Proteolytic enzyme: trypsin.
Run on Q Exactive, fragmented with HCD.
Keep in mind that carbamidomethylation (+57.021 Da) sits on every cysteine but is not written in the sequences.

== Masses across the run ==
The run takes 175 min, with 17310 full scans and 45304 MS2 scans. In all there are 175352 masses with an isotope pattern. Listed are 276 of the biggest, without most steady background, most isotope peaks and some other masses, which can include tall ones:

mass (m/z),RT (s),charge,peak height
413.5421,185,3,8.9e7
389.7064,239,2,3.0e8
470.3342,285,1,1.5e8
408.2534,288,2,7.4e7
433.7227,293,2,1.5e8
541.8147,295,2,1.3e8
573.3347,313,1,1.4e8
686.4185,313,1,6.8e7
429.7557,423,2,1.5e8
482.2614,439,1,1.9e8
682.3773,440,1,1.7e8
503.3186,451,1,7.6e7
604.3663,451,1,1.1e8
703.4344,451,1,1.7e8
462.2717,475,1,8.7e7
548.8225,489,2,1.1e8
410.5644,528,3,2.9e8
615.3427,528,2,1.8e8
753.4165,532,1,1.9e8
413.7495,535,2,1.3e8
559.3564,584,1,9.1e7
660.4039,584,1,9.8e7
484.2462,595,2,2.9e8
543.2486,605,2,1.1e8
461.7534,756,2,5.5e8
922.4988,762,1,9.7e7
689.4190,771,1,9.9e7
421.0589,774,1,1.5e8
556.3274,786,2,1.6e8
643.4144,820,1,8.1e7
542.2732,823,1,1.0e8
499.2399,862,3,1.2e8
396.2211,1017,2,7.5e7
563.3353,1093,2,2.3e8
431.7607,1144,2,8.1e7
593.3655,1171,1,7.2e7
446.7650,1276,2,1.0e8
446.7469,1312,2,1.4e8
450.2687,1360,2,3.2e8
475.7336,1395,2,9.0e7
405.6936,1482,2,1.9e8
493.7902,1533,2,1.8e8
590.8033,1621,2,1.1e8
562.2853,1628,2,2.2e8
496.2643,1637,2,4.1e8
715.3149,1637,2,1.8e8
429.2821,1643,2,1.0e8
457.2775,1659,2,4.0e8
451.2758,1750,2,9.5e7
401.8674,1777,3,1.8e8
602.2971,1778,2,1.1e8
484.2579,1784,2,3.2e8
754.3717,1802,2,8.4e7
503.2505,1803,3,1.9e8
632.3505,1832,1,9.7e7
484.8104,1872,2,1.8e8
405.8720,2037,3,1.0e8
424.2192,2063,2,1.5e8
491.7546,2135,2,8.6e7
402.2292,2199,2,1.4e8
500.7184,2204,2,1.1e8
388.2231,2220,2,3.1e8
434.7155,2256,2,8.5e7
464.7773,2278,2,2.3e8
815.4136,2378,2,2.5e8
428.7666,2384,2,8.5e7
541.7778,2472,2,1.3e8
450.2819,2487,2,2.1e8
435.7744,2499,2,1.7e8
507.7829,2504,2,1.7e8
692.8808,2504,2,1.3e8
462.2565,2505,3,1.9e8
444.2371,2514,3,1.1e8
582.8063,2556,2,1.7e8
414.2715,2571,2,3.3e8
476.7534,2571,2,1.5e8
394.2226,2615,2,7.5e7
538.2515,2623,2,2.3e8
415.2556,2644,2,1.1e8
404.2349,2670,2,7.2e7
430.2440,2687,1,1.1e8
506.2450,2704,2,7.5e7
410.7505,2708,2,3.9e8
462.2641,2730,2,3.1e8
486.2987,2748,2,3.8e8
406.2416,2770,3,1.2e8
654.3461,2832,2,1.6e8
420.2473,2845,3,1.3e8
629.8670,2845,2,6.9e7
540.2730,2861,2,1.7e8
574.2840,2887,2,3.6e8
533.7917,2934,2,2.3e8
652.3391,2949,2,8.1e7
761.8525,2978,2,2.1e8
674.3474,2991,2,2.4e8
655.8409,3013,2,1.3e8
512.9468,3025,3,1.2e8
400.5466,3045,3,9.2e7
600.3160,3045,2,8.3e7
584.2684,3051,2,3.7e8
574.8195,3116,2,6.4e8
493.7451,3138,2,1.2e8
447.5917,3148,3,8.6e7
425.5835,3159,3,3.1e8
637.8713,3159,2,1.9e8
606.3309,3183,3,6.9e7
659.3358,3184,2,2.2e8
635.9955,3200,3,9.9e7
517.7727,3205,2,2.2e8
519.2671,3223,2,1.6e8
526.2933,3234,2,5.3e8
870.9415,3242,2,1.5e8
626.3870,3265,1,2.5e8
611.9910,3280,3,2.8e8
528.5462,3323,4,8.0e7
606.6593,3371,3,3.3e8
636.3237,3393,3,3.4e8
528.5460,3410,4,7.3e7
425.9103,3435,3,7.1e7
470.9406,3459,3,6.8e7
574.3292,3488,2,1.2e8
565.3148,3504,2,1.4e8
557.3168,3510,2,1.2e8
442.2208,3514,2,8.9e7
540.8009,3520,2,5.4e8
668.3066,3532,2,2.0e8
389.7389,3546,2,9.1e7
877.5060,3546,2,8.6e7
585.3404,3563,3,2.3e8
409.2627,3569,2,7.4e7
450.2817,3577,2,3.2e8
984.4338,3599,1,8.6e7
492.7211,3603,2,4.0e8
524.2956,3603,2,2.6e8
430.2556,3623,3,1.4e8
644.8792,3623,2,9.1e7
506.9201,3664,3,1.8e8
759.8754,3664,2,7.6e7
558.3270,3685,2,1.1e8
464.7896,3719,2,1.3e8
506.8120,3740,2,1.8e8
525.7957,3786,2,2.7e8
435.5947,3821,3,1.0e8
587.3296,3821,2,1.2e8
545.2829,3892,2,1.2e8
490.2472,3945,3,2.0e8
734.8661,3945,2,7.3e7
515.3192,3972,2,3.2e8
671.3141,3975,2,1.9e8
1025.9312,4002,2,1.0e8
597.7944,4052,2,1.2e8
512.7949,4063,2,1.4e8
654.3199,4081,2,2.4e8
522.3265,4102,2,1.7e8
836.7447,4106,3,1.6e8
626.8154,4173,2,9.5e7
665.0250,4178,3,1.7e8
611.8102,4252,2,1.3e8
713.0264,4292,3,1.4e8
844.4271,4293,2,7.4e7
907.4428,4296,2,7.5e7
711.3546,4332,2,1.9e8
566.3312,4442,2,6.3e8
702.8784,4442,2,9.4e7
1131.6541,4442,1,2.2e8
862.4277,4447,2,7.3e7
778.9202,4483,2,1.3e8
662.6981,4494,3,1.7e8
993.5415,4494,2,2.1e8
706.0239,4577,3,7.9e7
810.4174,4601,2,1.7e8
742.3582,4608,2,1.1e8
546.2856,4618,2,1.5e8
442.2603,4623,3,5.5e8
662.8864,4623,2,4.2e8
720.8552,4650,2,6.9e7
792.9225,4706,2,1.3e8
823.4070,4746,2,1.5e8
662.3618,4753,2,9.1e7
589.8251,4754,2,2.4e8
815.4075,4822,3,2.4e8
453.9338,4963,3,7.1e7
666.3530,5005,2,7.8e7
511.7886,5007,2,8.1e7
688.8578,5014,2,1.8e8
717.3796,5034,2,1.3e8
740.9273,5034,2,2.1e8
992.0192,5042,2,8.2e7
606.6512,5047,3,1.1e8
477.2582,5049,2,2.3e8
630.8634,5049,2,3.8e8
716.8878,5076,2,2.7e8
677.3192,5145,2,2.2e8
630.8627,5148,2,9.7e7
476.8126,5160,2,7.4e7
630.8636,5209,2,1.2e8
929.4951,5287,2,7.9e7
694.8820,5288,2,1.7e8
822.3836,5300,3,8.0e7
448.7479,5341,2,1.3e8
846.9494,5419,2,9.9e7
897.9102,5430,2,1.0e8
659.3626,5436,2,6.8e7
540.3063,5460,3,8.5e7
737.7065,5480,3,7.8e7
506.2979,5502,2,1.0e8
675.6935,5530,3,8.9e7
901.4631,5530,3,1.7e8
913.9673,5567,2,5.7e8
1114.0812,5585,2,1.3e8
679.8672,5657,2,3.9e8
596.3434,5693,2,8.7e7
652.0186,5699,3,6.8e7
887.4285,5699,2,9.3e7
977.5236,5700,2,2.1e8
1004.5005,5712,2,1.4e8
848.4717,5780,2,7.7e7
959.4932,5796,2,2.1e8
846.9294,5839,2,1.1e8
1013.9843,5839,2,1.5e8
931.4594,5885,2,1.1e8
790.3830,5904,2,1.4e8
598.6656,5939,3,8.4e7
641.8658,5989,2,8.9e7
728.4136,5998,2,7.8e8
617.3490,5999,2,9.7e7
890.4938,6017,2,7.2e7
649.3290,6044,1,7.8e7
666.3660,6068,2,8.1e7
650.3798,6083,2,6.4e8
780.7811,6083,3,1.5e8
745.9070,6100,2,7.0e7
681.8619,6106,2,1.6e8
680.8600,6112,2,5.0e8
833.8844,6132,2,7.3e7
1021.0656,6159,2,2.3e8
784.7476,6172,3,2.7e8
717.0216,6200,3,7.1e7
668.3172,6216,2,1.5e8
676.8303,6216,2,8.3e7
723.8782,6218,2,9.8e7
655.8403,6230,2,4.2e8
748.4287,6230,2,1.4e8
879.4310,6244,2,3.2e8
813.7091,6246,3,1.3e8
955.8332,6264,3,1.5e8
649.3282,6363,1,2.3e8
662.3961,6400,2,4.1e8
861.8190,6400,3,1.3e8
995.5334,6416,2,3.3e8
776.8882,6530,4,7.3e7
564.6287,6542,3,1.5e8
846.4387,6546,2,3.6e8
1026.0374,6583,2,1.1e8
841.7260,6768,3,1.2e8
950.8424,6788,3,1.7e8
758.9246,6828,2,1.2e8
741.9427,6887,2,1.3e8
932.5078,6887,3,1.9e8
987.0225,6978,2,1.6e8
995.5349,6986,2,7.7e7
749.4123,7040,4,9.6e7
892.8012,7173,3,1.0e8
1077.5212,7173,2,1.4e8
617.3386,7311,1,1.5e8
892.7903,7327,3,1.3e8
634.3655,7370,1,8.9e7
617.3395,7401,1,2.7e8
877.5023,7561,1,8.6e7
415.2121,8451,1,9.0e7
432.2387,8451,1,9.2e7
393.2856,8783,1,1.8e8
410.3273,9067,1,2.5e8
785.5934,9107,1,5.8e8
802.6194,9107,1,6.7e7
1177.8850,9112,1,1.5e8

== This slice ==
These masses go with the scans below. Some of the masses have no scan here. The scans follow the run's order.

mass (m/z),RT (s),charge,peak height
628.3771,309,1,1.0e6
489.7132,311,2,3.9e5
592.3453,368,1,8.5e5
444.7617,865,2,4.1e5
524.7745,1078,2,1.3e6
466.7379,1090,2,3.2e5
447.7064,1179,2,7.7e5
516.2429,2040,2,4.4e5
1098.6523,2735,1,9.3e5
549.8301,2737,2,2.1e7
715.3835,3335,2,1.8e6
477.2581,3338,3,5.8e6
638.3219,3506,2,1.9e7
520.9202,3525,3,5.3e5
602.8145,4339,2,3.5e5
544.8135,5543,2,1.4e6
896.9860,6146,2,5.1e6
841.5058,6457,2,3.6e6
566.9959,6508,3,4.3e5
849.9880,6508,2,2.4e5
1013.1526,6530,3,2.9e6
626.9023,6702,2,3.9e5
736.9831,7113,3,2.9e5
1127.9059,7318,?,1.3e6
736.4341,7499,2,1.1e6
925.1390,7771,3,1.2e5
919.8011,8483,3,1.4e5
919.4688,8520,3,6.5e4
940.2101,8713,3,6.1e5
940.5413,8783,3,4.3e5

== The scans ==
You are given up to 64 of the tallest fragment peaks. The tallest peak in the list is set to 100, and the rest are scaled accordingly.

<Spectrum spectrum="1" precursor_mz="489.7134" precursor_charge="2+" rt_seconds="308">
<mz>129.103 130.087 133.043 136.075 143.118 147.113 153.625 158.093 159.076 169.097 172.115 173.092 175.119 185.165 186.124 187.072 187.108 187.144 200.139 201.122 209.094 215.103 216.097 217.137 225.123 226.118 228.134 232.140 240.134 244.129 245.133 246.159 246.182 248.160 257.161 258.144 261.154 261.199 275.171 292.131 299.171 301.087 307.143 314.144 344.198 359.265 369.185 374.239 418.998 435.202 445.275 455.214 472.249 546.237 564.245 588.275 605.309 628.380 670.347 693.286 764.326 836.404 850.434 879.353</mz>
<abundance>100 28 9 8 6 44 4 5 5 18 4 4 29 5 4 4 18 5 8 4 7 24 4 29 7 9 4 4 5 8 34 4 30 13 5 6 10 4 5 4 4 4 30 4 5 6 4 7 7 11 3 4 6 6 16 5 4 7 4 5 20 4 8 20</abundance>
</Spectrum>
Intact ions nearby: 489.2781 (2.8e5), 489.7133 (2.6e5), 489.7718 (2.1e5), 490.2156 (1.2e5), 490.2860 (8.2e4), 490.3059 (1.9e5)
Peak identities: 129.103 y1-H2O, 130.087 y1-NH3, 133.043 imm C(cam), 147.113 y1, 187.108 a2, 215.103 b2, 258.144 a3, 307.143 y2, 435.202 y4, 546.237 y5-H2O, 564.245 y5, 693.286 y6, 764.326 y7, 879.353 y8
Top candidate: VDAEEGACK (confidence 0.99)

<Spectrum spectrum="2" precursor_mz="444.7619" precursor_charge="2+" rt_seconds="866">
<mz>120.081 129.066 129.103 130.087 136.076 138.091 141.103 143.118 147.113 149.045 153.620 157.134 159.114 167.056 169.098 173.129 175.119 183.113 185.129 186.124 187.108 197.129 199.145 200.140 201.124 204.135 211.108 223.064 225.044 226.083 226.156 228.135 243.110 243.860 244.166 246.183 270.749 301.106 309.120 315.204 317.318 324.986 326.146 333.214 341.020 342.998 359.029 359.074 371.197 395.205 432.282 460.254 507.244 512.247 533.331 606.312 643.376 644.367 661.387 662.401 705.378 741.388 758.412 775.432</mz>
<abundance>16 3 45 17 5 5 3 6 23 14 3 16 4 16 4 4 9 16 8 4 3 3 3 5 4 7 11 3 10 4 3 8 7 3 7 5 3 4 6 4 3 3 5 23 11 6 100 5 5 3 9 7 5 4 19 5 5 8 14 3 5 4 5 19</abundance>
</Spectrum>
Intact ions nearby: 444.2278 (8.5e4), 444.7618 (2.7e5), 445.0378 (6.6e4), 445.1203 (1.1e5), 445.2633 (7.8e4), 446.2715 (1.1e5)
Peak identities: 129.103 y1-H2O, 130.087 y1-NH3, 147.113 y1, 200.140 a2, 211.108 b2-NH3, 228.135 b2, 246.183 y2, 315.204 y3-H2O, 333.214 y3, 432.282 y4, 533.331 y5, 643.376 y6-H2O, 644.367 y6-NH3, 661.387 y6, 758.412 y7-NH3, 775.432 y7
Top candidate: LNQTVSVK (confidence 0.99)

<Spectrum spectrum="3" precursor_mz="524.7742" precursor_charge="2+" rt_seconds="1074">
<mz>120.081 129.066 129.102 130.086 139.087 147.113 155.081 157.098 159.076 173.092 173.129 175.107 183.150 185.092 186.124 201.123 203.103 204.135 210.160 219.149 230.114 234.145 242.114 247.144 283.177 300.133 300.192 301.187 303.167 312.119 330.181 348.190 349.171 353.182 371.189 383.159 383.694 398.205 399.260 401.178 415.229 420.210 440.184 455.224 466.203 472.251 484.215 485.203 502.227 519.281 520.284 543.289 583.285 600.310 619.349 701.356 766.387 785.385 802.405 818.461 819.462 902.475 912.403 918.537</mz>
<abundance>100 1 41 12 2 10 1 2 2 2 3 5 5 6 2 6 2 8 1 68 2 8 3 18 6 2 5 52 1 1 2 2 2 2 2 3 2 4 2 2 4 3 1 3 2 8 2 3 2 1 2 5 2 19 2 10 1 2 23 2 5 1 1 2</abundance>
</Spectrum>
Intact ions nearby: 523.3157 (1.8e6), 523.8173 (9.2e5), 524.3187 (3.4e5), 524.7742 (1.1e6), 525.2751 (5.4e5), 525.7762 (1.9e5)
Peak identities: 120.081 imm F, 129.066 int GA, 129.102 y1-H2O, 130.086 y1-NH3, 147.113 y1, 155.081 int PG, 159.076 int TG, 173.129 int VT-CO, 175.107 int TT-CO, 185.092 int TT-H2O, 186.124 y2-H2O, 201.123 int VT, 203.103 int TT, 204.135 y2, 219.149 a2, 230.114 int TGA, 247.144 b2, 283.177 y3-H2O, 300.133 int GAGN, 301.187 y3, 330.181 b3-H2O, 348.190 b3, 398.205 y4-NH3, 415.229 y4, 455.224 y5-NH3, 472.251 y5, 543.289 y6, 583.285 y7-NH3, 600.310 y7, 701.356 y8, 785.385 y9-NH3, 802.405 y9
Top candidate: FVTTGAGNPGK (confidence 0.99)

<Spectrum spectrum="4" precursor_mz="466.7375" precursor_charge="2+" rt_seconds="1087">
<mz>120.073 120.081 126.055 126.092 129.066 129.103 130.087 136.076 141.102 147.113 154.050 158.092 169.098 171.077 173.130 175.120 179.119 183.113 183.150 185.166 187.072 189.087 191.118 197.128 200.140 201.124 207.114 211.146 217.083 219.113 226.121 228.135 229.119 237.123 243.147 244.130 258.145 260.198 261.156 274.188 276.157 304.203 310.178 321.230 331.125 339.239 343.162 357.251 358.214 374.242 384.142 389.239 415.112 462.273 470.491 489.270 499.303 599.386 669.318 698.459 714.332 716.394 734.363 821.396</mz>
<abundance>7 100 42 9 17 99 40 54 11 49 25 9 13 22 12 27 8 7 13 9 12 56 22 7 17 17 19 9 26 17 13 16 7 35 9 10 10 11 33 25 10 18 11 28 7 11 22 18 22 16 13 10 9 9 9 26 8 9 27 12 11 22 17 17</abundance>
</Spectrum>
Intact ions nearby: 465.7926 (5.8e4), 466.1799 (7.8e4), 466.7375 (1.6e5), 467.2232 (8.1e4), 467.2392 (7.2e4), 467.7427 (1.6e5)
Peak identities: 129.103 y1-H2O, 130.087 y1-NH3, 147.113 y1, 189.087 a2, 217.083 b2, 243.147 y2-H2O, 244.130 y2-NH3, 261.156 y2, 331.125 b3, 343.162 int NID, 374.242 y3, 489.270 y4, 716.394 y6
Top candidate: SENIDINK (confidence 0.99)

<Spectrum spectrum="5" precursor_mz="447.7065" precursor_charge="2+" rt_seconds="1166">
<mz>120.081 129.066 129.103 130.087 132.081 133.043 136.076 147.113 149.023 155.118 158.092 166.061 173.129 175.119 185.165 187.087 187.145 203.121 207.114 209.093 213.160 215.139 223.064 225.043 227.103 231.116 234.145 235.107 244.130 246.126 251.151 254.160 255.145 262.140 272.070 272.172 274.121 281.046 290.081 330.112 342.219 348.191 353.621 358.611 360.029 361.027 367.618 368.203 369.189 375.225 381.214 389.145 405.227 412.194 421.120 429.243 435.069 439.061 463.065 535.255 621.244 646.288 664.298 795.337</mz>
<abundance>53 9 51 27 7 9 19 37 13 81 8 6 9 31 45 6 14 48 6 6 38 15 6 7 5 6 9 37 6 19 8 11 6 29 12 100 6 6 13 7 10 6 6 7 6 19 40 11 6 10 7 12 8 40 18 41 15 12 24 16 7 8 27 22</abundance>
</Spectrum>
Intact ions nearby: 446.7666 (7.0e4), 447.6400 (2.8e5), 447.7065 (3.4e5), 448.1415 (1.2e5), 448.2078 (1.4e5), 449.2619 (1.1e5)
Peak identities: 129.103 y1-H2O, 130.087 y1-NH3, 133.043 imm C(cam), 147.113 y1, 203.121 a2, 231.116 b2, 244.130 y2-H2O, 262.140 y2, 375.225 y3, 535.255 y4, 646.288 y5-H2O, 664.298 y5, 795.337 y6
Top candidate: VMECIDK (confidence 0.99)

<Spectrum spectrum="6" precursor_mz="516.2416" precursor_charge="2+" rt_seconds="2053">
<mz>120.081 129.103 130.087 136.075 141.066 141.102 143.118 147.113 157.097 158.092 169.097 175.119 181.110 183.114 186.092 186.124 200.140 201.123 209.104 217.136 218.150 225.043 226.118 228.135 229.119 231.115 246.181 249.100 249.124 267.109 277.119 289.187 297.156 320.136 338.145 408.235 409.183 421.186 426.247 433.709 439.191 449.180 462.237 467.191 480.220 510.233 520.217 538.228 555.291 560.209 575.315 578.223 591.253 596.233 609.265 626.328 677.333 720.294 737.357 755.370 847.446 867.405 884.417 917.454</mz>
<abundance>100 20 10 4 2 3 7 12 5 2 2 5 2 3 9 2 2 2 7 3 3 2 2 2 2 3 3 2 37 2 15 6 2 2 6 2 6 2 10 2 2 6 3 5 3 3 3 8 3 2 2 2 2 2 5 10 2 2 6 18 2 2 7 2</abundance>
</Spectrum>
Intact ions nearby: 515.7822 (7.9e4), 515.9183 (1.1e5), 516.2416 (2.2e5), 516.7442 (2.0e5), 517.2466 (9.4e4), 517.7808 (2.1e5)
Peak identities: 120.081 imm F, 129.103 y1-H2O, 130.087 y1-NH3, 147.113 y1, 181.110 int HA-CO, 200.140 y2-H2O, 201.123 y2-NH3, 209.104 int HA, 218.150 y2, 249.100 int EH-H2O, 249.124 a2, 267.109 int EH, 277.119 b2, 289.187 y3, 320.136 int AEH-H2O, 338.145 int AEH, 408.235 y4-H2O, 409.183 int AEHA, 426.247 y4, 433.709 y8-H2O^2, 467.191 int EAEH, 555.291 y5, 626.328 y6, 737.357 y7-H2O, 755.370 y7, 884.417 y8
Top candidate: FEEAEHAAK (confidence 0.99)

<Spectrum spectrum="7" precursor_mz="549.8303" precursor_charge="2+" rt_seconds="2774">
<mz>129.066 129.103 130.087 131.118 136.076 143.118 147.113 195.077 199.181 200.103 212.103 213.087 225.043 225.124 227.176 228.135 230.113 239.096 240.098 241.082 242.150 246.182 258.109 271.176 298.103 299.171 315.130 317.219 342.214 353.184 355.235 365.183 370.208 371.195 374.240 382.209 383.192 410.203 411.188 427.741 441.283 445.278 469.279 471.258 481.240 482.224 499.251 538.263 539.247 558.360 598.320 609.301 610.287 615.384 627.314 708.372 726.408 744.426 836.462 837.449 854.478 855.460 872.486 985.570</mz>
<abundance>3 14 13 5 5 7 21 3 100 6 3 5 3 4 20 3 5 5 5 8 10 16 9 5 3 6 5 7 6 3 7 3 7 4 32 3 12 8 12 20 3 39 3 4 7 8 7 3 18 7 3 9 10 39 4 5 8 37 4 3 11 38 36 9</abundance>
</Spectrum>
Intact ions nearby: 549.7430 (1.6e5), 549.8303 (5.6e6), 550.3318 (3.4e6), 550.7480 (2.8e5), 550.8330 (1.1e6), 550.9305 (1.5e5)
Peak identities: 129.066 int AG, 129.103 y1-H2O, 130.087 y1-NH3, 147.113 y1, 199.181 a2, 200.103 int AGA, 227.176 b2, 228.135 int GAV, 230.113 int QE-CO, 240.098 int QE-H2O, 242.150 int IQ, 246.182 y2, 258.109 int QE, 299.171 int GLAG, 315.130 int QEG, 317.219 y3, 353.184 int IQE-H2O, 355.235 b3, 371.195 int IQE, 374.240 y4, 427.741 y9-H2O^2, 445.278 y5, 558.360 y6, 615.384 y7, 744.426 y8, 854.478 y9-H2O, 855.460 y9-NH3, 872.486 y9, 985.570 y10
Top candidate: IIQEGLAGAVK (confidence 0.99)

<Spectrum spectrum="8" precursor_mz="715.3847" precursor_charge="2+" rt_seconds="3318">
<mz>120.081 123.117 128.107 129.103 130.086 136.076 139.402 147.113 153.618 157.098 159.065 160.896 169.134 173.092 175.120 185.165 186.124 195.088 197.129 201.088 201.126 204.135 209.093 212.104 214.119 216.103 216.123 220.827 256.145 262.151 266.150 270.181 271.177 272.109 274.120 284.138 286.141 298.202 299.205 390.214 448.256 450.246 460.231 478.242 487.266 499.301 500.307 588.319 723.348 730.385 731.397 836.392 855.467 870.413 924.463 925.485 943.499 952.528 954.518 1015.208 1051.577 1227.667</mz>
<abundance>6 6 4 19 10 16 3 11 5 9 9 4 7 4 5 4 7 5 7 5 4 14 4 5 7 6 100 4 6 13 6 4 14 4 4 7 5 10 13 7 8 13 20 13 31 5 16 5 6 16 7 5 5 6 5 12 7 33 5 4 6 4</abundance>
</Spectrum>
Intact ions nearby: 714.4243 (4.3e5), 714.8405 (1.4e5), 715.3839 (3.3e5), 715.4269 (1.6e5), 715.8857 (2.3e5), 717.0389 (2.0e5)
Peak identities: 129.103 y1-H2O, 130.086 y1-NH3, 147.113 y1, 157.098 a2, 186.124 y2-H2O, 204.135 y2, 266.150 b3-H2O, 390.214 y3, 450.246 a5, 460.231 b5-H2O, 478.242 b5, 487.266 y4, 588.319 y5, 855.467 y8, 925.485 b10-H2O, 943.499 b10, 952.528 y9, 1227.667 y12-H2O
Top candidate: SPVGHPGPLTPWGK (confidence 0.99)

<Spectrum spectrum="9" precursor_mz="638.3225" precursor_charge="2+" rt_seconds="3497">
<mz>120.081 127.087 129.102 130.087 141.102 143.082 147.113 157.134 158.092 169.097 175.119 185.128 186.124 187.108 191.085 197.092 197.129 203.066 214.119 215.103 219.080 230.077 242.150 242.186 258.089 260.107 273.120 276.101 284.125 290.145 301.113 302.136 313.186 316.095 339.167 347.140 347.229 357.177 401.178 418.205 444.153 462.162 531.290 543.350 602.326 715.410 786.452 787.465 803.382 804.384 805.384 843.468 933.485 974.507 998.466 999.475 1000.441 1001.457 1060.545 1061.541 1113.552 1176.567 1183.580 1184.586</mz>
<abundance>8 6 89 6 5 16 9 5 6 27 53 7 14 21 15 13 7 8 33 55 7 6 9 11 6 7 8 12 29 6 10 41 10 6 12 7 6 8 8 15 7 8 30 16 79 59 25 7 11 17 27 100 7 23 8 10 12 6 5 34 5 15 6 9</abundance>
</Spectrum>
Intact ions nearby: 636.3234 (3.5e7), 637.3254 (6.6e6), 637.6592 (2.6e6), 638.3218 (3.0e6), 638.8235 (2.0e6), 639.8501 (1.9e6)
Peak identities: 157.134 int AI-CO, 158.092 y1-NH3, 175.119 y1, 185.128 int AI, 187.108 a2, 191.085 int SM-CO, 197.092 b2-H2O, 203.066 int DS, 215.103 b2, 219.080 int SM, 242.150 int LQ, 258.089 int SMG-H2O, 260.107 int MGA, 273.120 y2-NH3, 276.101 int SMG, 284.125 b3-H2O, 290.145 y2, 302.136 b3, 313.186 int ALQ, 347.140 int SMGA, 357.177 int LQD, 401.178 y3-NH3, 418.205 y3, 531.290 y4, 602.326 y5, 715.410 y6, 786.452 y7, 843.468 y8, 974.507 y9, 1061.541 y10, 1176.567 y11
Top candidate: VDSMGAIALQDR (confidence 0.99)

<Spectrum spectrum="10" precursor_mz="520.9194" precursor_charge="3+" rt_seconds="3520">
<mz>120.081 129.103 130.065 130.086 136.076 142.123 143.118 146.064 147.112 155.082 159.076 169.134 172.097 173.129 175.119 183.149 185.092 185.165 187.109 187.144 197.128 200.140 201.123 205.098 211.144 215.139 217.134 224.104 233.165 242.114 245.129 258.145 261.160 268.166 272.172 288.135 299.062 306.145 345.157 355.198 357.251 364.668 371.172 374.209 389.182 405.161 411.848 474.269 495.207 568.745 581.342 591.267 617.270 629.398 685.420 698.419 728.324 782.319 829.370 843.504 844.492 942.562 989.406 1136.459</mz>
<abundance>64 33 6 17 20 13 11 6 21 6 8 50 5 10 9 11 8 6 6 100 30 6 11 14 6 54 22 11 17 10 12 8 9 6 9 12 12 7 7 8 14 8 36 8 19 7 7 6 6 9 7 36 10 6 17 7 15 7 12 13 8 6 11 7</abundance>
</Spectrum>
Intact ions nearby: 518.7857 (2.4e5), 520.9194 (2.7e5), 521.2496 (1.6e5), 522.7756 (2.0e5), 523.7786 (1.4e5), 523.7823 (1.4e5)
Peak identities: 120.081 imm F, 175.119 y1, 187.144 a2, 197.128 b2-H2O, 215.139 b2, 364.668 y8^2, 405.161 int PFC, 411.848 y12^3, 495.207 y10^2, 568.745 y11^2, 591.267 y7, 617.270 y12^2, 728.324 y8, 829.370 y9, 989.406 y10, 1136.459 y11
Top candidate: TIIPFCTHGGGGMGR (confidence 0.99)

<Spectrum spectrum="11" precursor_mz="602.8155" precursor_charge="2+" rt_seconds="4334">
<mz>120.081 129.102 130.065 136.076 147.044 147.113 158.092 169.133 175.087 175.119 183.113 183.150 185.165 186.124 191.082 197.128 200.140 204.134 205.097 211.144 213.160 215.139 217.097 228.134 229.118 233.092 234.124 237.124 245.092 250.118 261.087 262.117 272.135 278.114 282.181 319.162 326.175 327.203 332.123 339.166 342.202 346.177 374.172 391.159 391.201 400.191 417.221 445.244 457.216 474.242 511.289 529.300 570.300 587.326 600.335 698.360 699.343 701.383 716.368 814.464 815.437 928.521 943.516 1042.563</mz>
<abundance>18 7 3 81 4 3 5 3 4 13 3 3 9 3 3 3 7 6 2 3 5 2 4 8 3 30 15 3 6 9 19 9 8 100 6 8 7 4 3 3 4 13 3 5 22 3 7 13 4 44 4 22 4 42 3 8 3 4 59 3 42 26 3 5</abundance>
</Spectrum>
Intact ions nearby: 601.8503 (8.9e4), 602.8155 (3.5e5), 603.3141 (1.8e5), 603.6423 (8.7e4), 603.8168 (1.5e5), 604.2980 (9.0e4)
Peak identities: 120.081 imm F, 129.102 y1-H2O, 147.113 y1, 186.124 y2-H2O, 204.134 y2, 234.124 a2, 245.092 b2-NH3, 262.117 b2, 319.162 y3, 391.159 b3, 511.289 y5-H2O, 529.300 y5, 600.335 y6, 701.383 y7, 814.464 y8, 943.516 y9
Top candidate: NFELTAPIDGK (confidence 0.90)

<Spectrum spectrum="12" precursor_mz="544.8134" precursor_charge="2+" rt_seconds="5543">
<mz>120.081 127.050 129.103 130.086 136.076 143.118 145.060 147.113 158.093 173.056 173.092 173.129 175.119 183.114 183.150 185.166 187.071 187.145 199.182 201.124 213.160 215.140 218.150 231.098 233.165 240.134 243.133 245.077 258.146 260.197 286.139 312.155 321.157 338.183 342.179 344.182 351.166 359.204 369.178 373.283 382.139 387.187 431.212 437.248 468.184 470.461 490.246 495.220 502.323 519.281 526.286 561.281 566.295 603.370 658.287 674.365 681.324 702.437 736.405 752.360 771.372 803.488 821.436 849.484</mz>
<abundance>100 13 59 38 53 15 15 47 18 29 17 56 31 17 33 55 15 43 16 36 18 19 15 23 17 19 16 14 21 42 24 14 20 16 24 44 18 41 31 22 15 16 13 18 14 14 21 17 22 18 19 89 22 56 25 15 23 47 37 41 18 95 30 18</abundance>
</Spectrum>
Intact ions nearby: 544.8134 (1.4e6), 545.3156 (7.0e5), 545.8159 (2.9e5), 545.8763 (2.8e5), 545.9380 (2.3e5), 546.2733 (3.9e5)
Peak identities: 129.103 y1-H2O, 130.086 y1-NH3, 145.060 a2, 147.113 y1, 173.056 b2, 258.146 a3, 260.197 y2, 286.139 b3, 344.182 int TEL, 369.178 b4-H2O, 373.283 y3, 387.187 b4, 431.212 int TVTE, 502.323 y4, 603.370 y5, 702.437 y6, 803.488 y7
Top candidate: DGLTVTELLK (confidence 0.99)

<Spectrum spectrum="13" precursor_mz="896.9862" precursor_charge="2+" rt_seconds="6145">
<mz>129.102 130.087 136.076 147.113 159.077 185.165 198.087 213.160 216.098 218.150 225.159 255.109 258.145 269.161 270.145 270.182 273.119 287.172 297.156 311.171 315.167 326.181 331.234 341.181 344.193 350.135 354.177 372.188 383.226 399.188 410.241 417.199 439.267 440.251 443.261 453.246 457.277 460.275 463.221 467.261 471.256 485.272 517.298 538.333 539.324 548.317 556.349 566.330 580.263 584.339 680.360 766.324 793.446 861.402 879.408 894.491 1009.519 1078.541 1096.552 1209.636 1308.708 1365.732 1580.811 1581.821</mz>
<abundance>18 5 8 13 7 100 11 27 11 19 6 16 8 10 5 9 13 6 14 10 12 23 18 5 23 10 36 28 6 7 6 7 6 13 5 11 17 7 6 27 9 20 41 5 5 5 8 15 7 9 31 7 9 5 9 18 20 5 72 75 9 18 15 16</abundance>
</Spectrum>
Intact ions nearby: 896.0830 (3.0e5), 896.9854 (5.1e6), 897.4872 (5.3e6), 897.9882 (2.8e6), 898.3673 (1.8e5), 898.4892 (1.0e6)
Peak identities: 129.102 y1-H2O, 130.087 y1-NH3, 136.076 imm Y, 147.113 y1, 159.077 int GT, 185.165 a2, 198.087 int GGT-H2O, 213.160 b2, 216.098 int GGT, 218.150 y2, 258.145 int TGV, 270.182 b3, 273.119 int GGTG, 315.167 int GTGV, 331.234 y3, 350.135 int YGE, 410.241 b5-H2O, 417.199 int ISDT, 457.277 a6, 460.275 y4, 463.221 int LYGE, 467.261 b6-H2O, 485.272 b6, 517.298 y5, 556.349 a7, 566.330 b7-H2O, 584.339 b7, 680.360 y6, 793.446 y7, 894.491 y8, 1009.519 y9, 1078.541 y10-H2O, 1096.552 y10, 1209.636 y11, 1308.708 y12, 1365.732 y13, 1580.811 y16, 1581.821 y16 isotope
Top candidate: VIGGTGVISDTLYGEIAK (confidence 0.99)

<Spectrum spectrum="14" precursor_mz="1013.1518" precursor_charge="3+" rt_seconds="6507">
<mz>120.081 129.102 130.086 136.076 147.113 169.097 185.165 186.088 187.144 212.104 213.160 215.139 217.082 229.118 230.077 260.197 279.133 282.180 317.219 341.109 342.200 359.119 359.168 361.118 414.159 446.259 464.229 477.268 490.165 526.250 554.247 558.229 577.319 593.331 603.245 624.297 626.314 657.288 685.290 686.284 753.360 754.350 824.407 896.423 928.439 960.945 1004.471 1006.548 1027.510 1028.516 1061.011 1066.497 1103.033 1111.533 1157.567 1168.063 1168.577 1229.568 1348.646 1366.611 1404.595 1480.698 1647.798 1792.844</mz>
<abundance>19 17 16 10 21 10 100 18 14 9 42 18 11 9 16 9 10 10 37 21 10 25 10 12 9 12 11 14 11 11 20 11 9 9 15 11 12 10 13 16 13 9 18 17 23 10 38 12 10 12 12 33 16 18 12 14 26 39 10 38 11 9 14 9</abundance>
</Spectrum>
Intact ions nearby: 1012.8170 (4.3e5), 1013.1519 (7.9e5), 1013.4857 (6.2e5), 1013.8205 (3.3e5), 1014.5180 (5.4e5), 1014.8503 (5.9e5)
Peak identities: 120.081 imm F, 129.102 y1-H2O, 130.086 y1-NH3, 136.076 imm Y, 147.113 y1, 169.097 int PA, 185.165 a2, 186.088 int GQ, 187.144 int LT-CO, 213.160 b2, 215.139 int LT, 217.082 int SE, 229.118 int VE, 230.077 int DN, 260.197 y2, 282.180 int PAL, 317.219 y3, 341.109 int EDN-H2O, 342.200 b3, 359.119 int EDN, 361.118 int DNM, 446.259 y4, 554.247 b5-NH3, 593.331 y5, 685.290 b6-NH3, 753.360 y6, 824.407 y14^2, 896.423 y16^2, 960.945 y17^2, 1004.471 y18^2, 1061.011 y19^2, 1066.497 y9, 1103.033 y20-NH3^2, 1111.533 y20^2, 1168.063 y21^2, 1229.568 y10, 1366.611 y11, 1647.798 y14
Top candidate: LVEDNMLTISEGSPALHYGQQCFEGLK as its M+1 isotope (confidence 0.95); LVEDN[+0.9840]MLTISEGSPALHYGQQCFEGLK (confidence 0.05)
Deamidation and a 13C precursor both add about 1 Da.

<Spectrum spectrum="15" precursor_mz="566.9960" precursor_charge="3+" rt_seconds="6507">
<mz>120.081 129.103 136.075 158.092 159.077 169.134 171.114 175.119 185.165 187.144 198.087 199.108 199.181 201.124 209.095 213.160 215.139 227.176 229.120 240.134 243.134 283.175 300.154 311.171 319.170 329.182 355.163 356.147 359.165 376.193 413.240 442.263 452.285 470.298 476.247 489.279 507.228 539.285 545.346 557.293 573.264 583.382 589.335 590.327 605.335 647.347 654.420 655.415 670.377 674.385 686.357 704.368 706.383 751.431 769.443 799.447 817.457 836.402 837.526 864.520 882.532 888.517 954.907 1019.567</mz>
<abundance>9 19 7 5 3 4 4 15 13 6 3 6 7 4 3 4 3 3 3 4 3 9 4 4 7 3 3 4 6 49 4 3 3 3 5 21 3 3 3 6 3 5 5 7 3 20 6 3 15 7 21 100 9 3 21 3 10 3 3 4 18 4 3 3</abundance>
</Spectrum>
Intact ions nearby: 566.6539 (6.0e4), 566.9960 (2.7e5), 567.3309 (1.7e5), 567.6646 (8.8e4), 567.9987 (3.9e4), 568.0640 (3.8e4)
Peak identities: 158.092 y1-NH3, 159.077 int GT, 171.114 int LG, 175.119 y1, 185.165 a2, 187.144 int TI-CO, 199.181 int LL-CO, 201.124 int DL-CO, 213.160 b2, 215.139 int TI, 227.176 int LL, 229.120 int DL, 243.134 int EL, 300.154 int LAD, 319.170 y3, 329.182 int LGGT, 359.165 y4-NH3, 376.193 y4, 413.240 int LADL, 442.263 int KELA, 452.285 b4-H2O, 470.298 b4, 489.279 y5, 583.382 b5, 590.327 y6, 647.347 y7, 654.420 b6, 686.357 y8-H2O, 704.368 y8, 751.431 b7-H2O, 769.443 b7, 799.447 y9-H2O, 817.457 y9, 864.520 b8-H2O, 882.532 b8
Top candidate: VLKELADLLGGTIGGSR (confidence 0.99)

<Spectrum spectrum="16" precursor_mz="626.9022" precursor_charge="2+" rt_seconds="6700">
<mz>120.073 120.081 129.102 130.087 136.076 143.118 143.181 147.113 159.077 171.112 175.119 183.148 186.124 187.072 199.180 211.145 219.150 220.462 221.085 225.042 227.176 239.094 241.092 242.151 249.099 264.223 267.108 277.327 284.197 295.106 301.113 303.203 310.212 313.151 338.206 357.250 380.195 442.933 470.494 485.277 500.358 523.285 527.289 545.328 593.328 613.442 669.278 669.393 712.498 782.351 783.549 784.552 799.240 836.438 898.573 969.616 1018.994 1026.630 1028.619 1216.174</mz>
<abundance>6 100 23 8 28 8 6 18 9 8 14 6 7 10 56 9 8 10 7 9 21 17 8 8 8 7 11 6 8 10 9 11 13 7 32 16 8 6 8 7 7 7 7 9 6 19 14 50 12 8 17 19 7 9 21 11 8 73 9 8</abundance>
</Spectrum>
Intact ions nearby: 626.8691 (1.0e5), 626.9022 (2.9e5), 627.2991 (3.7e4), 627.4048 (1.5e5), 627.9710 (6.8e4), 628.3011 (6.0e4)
Peak identities: 175.119 y1, 199.180 a2, 227.176 b2, 242.151 int LGA, 284.197 b3, 500.358 y4, 523.285 b6-H2O, 613.442 y5, 712.498 y6, 783.549 y7, 898.573 y8, 969.616 y9, 1026.630 y10
Top candidate: LLGADAVLLIVR (confidence 0.99)

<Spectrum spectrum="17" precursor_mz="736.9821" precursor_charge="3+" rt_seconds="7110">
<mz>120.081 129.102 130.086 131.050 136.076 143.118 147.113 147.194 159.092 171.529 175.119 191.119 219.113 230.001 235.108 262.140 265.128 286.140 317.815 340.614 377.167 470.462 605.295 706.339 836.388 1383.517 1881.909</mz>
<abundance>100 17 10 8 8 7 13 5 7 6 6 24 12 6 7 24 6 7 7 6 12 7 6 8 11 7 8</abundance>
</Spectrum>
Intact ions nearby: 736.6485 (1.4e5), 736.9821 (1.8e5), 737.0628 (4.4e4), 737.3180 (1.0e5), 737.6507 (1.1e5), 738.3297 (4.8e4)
Peak identities: none
Top candidate: no confident match

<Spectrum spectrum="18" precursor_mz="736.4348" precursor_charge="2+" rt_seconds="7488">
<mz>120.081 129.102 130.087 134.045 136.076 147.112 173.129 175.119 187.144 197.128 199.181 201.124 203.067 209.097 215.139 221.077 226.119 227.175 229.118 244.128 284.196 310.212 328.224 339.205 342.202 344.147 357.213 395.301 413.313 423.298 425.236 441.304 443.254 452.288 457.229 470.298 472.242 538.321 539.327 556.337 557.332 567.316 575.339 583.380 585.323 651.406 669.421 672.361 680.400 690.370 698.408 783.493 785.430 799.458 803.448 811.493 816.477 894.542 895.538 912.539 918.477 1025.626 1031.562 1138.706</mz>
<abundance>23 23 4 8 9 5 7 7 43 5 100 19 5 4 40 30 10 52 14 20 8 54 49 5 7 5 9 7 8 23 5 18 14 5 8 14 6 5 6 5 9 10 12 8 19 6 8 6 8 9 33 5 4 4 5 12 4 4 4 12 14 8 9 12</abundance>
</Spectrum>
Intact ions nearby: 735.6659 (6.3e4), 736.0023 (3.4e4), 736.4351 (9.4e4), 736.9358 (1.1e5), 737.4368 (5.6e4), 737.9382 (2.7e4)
Peak identities: 134.045 y1, 173.129 int LS-CO, 187.144 int IT-CO, 197.128 int IT-H2O, 199.181 a2, 201.124 int LS, 203.067 y2-H2O, 215.139 int IT, 221.077 y2, 227.175 b2, 229.118 int ID, 244.128 int DK, 310.212 b3-H2O, 328.224 b3, 342.202 int LID, 344.147 int DID, 357.213 int IDK, 413.313 a4, 423.298 b4-H2O, 441.304 b4, 457.229 int IDID, 470.298 int IDKL, 472.242 int DIDK, 557.332 y5-H2O, 575.339 y5, 651.406 b6-H2O, 669.421 b6, 672.361 y6-H2O, 690.370 y6, 803.448 y7, 918.477 y8, 1025.626 b9, 1031.562 y9, 1138.706 b10
Top candidate: IITLIDIDKLLSD (confidence 0.99)

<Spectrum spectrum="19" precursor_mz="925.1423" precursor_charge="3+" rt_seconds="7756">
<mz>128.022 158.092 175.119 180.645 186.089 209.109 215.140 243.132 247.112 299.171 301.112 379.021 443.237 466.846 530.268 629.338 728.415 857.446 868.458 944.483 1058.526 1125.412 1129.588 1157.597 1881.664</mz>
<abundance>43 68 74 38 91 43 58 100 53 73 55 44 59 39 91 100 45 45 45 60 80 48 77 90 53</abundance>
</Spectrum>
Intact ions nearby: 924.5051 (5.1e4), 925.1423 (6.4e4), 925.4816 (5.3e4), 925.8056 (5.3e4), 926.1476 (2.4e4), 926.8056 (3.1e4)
Peak identities: 158.092 a2, 175.119 y1, 186.089 b2, 299.171 b3, 443.237 y4, 530.268 y5, 629.338 y6, 728.415 y7, 857.446 y8, 868.458 b9, 944.483 y9, 1058.526 y10, 1157.597 y11
Top candidate: NAIEAGVNVSLETGM[+15.9949]LVNSEVVSGPNR as its M+1 isotope (confidence 0.90)

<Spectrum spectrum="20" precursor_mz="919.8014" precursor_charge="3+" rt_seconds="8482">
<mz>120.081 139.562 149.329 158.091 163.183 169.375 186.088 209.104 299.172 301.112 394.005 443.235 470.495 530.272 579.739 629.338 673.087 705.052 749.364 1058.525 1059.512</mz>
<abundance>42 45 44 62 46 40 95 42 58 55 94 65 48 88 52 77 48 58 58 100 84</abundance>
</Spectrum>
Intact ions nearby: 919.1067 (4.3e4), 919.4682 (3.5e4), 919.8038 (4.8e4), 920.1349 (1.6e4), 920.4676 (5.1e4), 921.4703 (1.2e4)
Peak identities: 158.091 a2, 186.088 b2, 299.172 b3, 443.235 y4, 530.272 y5, 629.338 y6, 1058.525 y10
Top candidate: NAIEAGVNVSLETGMLVNSEVVSGPNR as its M+1 isotope (confidence 0.55); something else (confidence 0.45)

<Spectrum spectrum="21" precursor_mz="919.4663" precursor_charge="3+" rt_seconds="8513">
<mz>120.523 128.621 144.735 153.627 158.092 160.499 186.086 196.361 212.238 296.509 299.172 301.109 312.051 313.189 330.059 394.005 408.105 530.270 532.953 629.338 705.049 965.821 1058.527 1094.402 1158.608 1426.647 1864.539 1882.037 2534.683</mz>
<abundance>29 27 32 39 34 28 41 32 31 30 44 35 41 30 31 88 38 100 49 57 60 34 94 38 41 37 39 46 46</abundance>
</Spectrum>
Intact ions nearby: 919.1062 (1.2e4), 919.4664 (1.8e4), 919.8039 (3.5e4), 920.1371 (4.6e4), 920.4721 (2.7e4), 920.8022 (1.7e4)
Peak identities: 158.092 a2, 186.086 b2, 299.172 b3, 313.189 int VNV, 530.270 y5, 629.338 y6, 1058.527 y10
Top candidate: NAIEAGVNVSLETGMLVNSEVVSGPNR (confidence 0.60); something else (confidence 0.40)

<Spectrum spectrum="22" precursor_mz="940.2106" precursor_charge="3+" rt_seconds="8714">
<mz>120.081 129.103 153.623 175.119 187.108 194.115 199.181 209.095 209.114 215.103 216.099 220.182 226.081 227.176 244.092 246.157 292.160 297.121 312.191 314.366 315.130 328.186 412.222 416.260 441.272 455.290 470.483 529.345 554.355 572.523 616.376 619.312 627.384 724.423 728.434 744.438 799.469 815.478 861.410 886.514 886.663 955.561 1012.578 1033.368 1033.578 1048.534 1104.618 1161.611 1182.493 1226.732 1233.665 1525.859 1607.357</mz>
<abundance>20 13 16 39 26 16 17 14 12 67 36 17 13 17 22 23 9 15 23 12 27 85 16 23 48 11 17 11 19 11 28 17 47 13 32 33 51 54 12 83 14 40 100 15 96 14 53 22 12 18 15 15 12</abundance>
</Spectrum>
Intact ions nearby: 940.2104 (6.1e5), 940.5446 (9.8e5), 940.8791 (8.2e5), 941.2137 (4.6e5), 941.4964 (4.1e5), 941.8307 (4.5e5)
Peak identities: 175.119 y1, 187.108 a2, 215.103 b2, 312.191 int TPL, 328.186 b3, 441.272 b4, 455.290 int LLLD, 554.355 b5, 627.384 y5, 728.434 y6, 799.469 y7, 955.561 y9, 1012.578 y10, 1525.859 y15
Top candidate: DVLLLDVTPLTLGIETLGGVATPLIER (confidence 0.90)
Likely interfering peptide: TNLTIKDFDLIEANEAFAAQSIAVAR/3 at m/z 941.16, with 216.099 b2, 246.157 y2, 416.260 y4, 529.345 y5, 616.376 y6, 744.438 y7, 815.478 y8, 886.514 y9, 1033.578 y10, 1048.534 b9, 1104.618 y11, 1161.611 b10, 1233.665 y12

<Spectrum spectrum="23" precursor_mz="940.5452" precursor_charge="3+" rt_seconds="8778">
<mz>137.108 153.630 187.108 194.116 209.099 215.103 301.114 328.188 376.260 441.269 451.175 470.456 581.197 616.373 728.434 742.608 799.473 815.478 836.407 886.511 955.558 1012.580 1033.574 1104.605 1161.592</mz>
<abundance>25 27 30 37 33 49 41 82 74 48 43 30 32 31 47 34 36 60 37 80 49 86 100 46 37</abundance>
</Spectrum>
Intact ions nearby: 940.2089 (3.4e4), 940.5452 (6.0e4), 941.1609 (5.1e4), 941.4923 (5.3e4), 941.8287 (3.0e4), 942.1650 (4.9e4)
Peak identities: 187.108 a2, 215.103 b2, 328.188 b3, 441.269 b4, 728.434 y6, 799.473 y7, 955.558 y9, 1012.580 y10
Top candidate: DVLLLDVTPLTLGIETLGGVATPLIER as its M+1 isotope (confidence 0.90)

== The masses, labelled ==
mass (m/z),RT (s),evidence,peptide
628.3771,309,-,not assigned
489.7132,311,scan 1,VDAEEGACK
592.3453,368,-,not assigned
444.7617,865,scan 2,LNQTVSVK
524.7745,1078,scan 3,FVTTGAGNPGK
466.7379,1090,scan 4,SENIDINK
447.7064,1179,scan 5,VMECIDK
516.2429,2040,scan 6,FEEAEHAAK
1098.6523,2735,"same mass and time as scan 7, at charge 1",IIQEGLAGAVK
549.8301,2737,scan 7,IIQEGLAGAVK
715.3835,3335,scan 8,SPVGHPGPLTPWGK
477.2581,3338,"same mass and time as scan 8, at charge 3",SPVGHPGPLTPWGK
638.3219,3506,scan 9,VDSMGAIALQDR
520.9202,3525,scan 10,TIIPFCTHGGGGMGR
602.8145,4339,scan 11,NFELTAPIDGK
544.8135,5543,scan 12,DGLTVTELLK
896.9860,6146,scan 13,VIGGTGVISDTLYGEIAK
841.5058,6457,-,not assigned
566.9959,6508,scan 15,VLKELADLLGGTIGGSR
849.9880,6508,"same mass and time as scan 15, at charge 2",VLKELADLLGGTIGGSR
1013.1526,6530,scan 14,LVEDNMLTISEGSPALHYGQQCFEGLK as its M+1 isotope
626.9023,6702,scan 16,LLGADAVLLIVR
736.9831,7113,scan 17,not assigned
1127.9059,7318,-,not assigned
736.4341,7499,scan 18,IITLIDIDKLLSD
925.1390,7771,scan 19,NAIEAGVNVSLETGM[+15.9949]LVNSEVVSGPNR as its M+1 isotope
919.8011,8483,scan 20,NAIEAGVNVSLETGMLVNSEVVSGPNR as its M+1 isotope (uncertain)
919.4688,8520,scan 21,NAIEAGVNVSLETGMLVNSEVVSGPNR (uncertain)
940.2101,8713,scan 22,DVLLLDVTPLTLGIETLGGVATPLIER
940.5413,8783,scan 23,DVLLLDVTPLTLGIETLGGVATPLIER as its M+1 isotope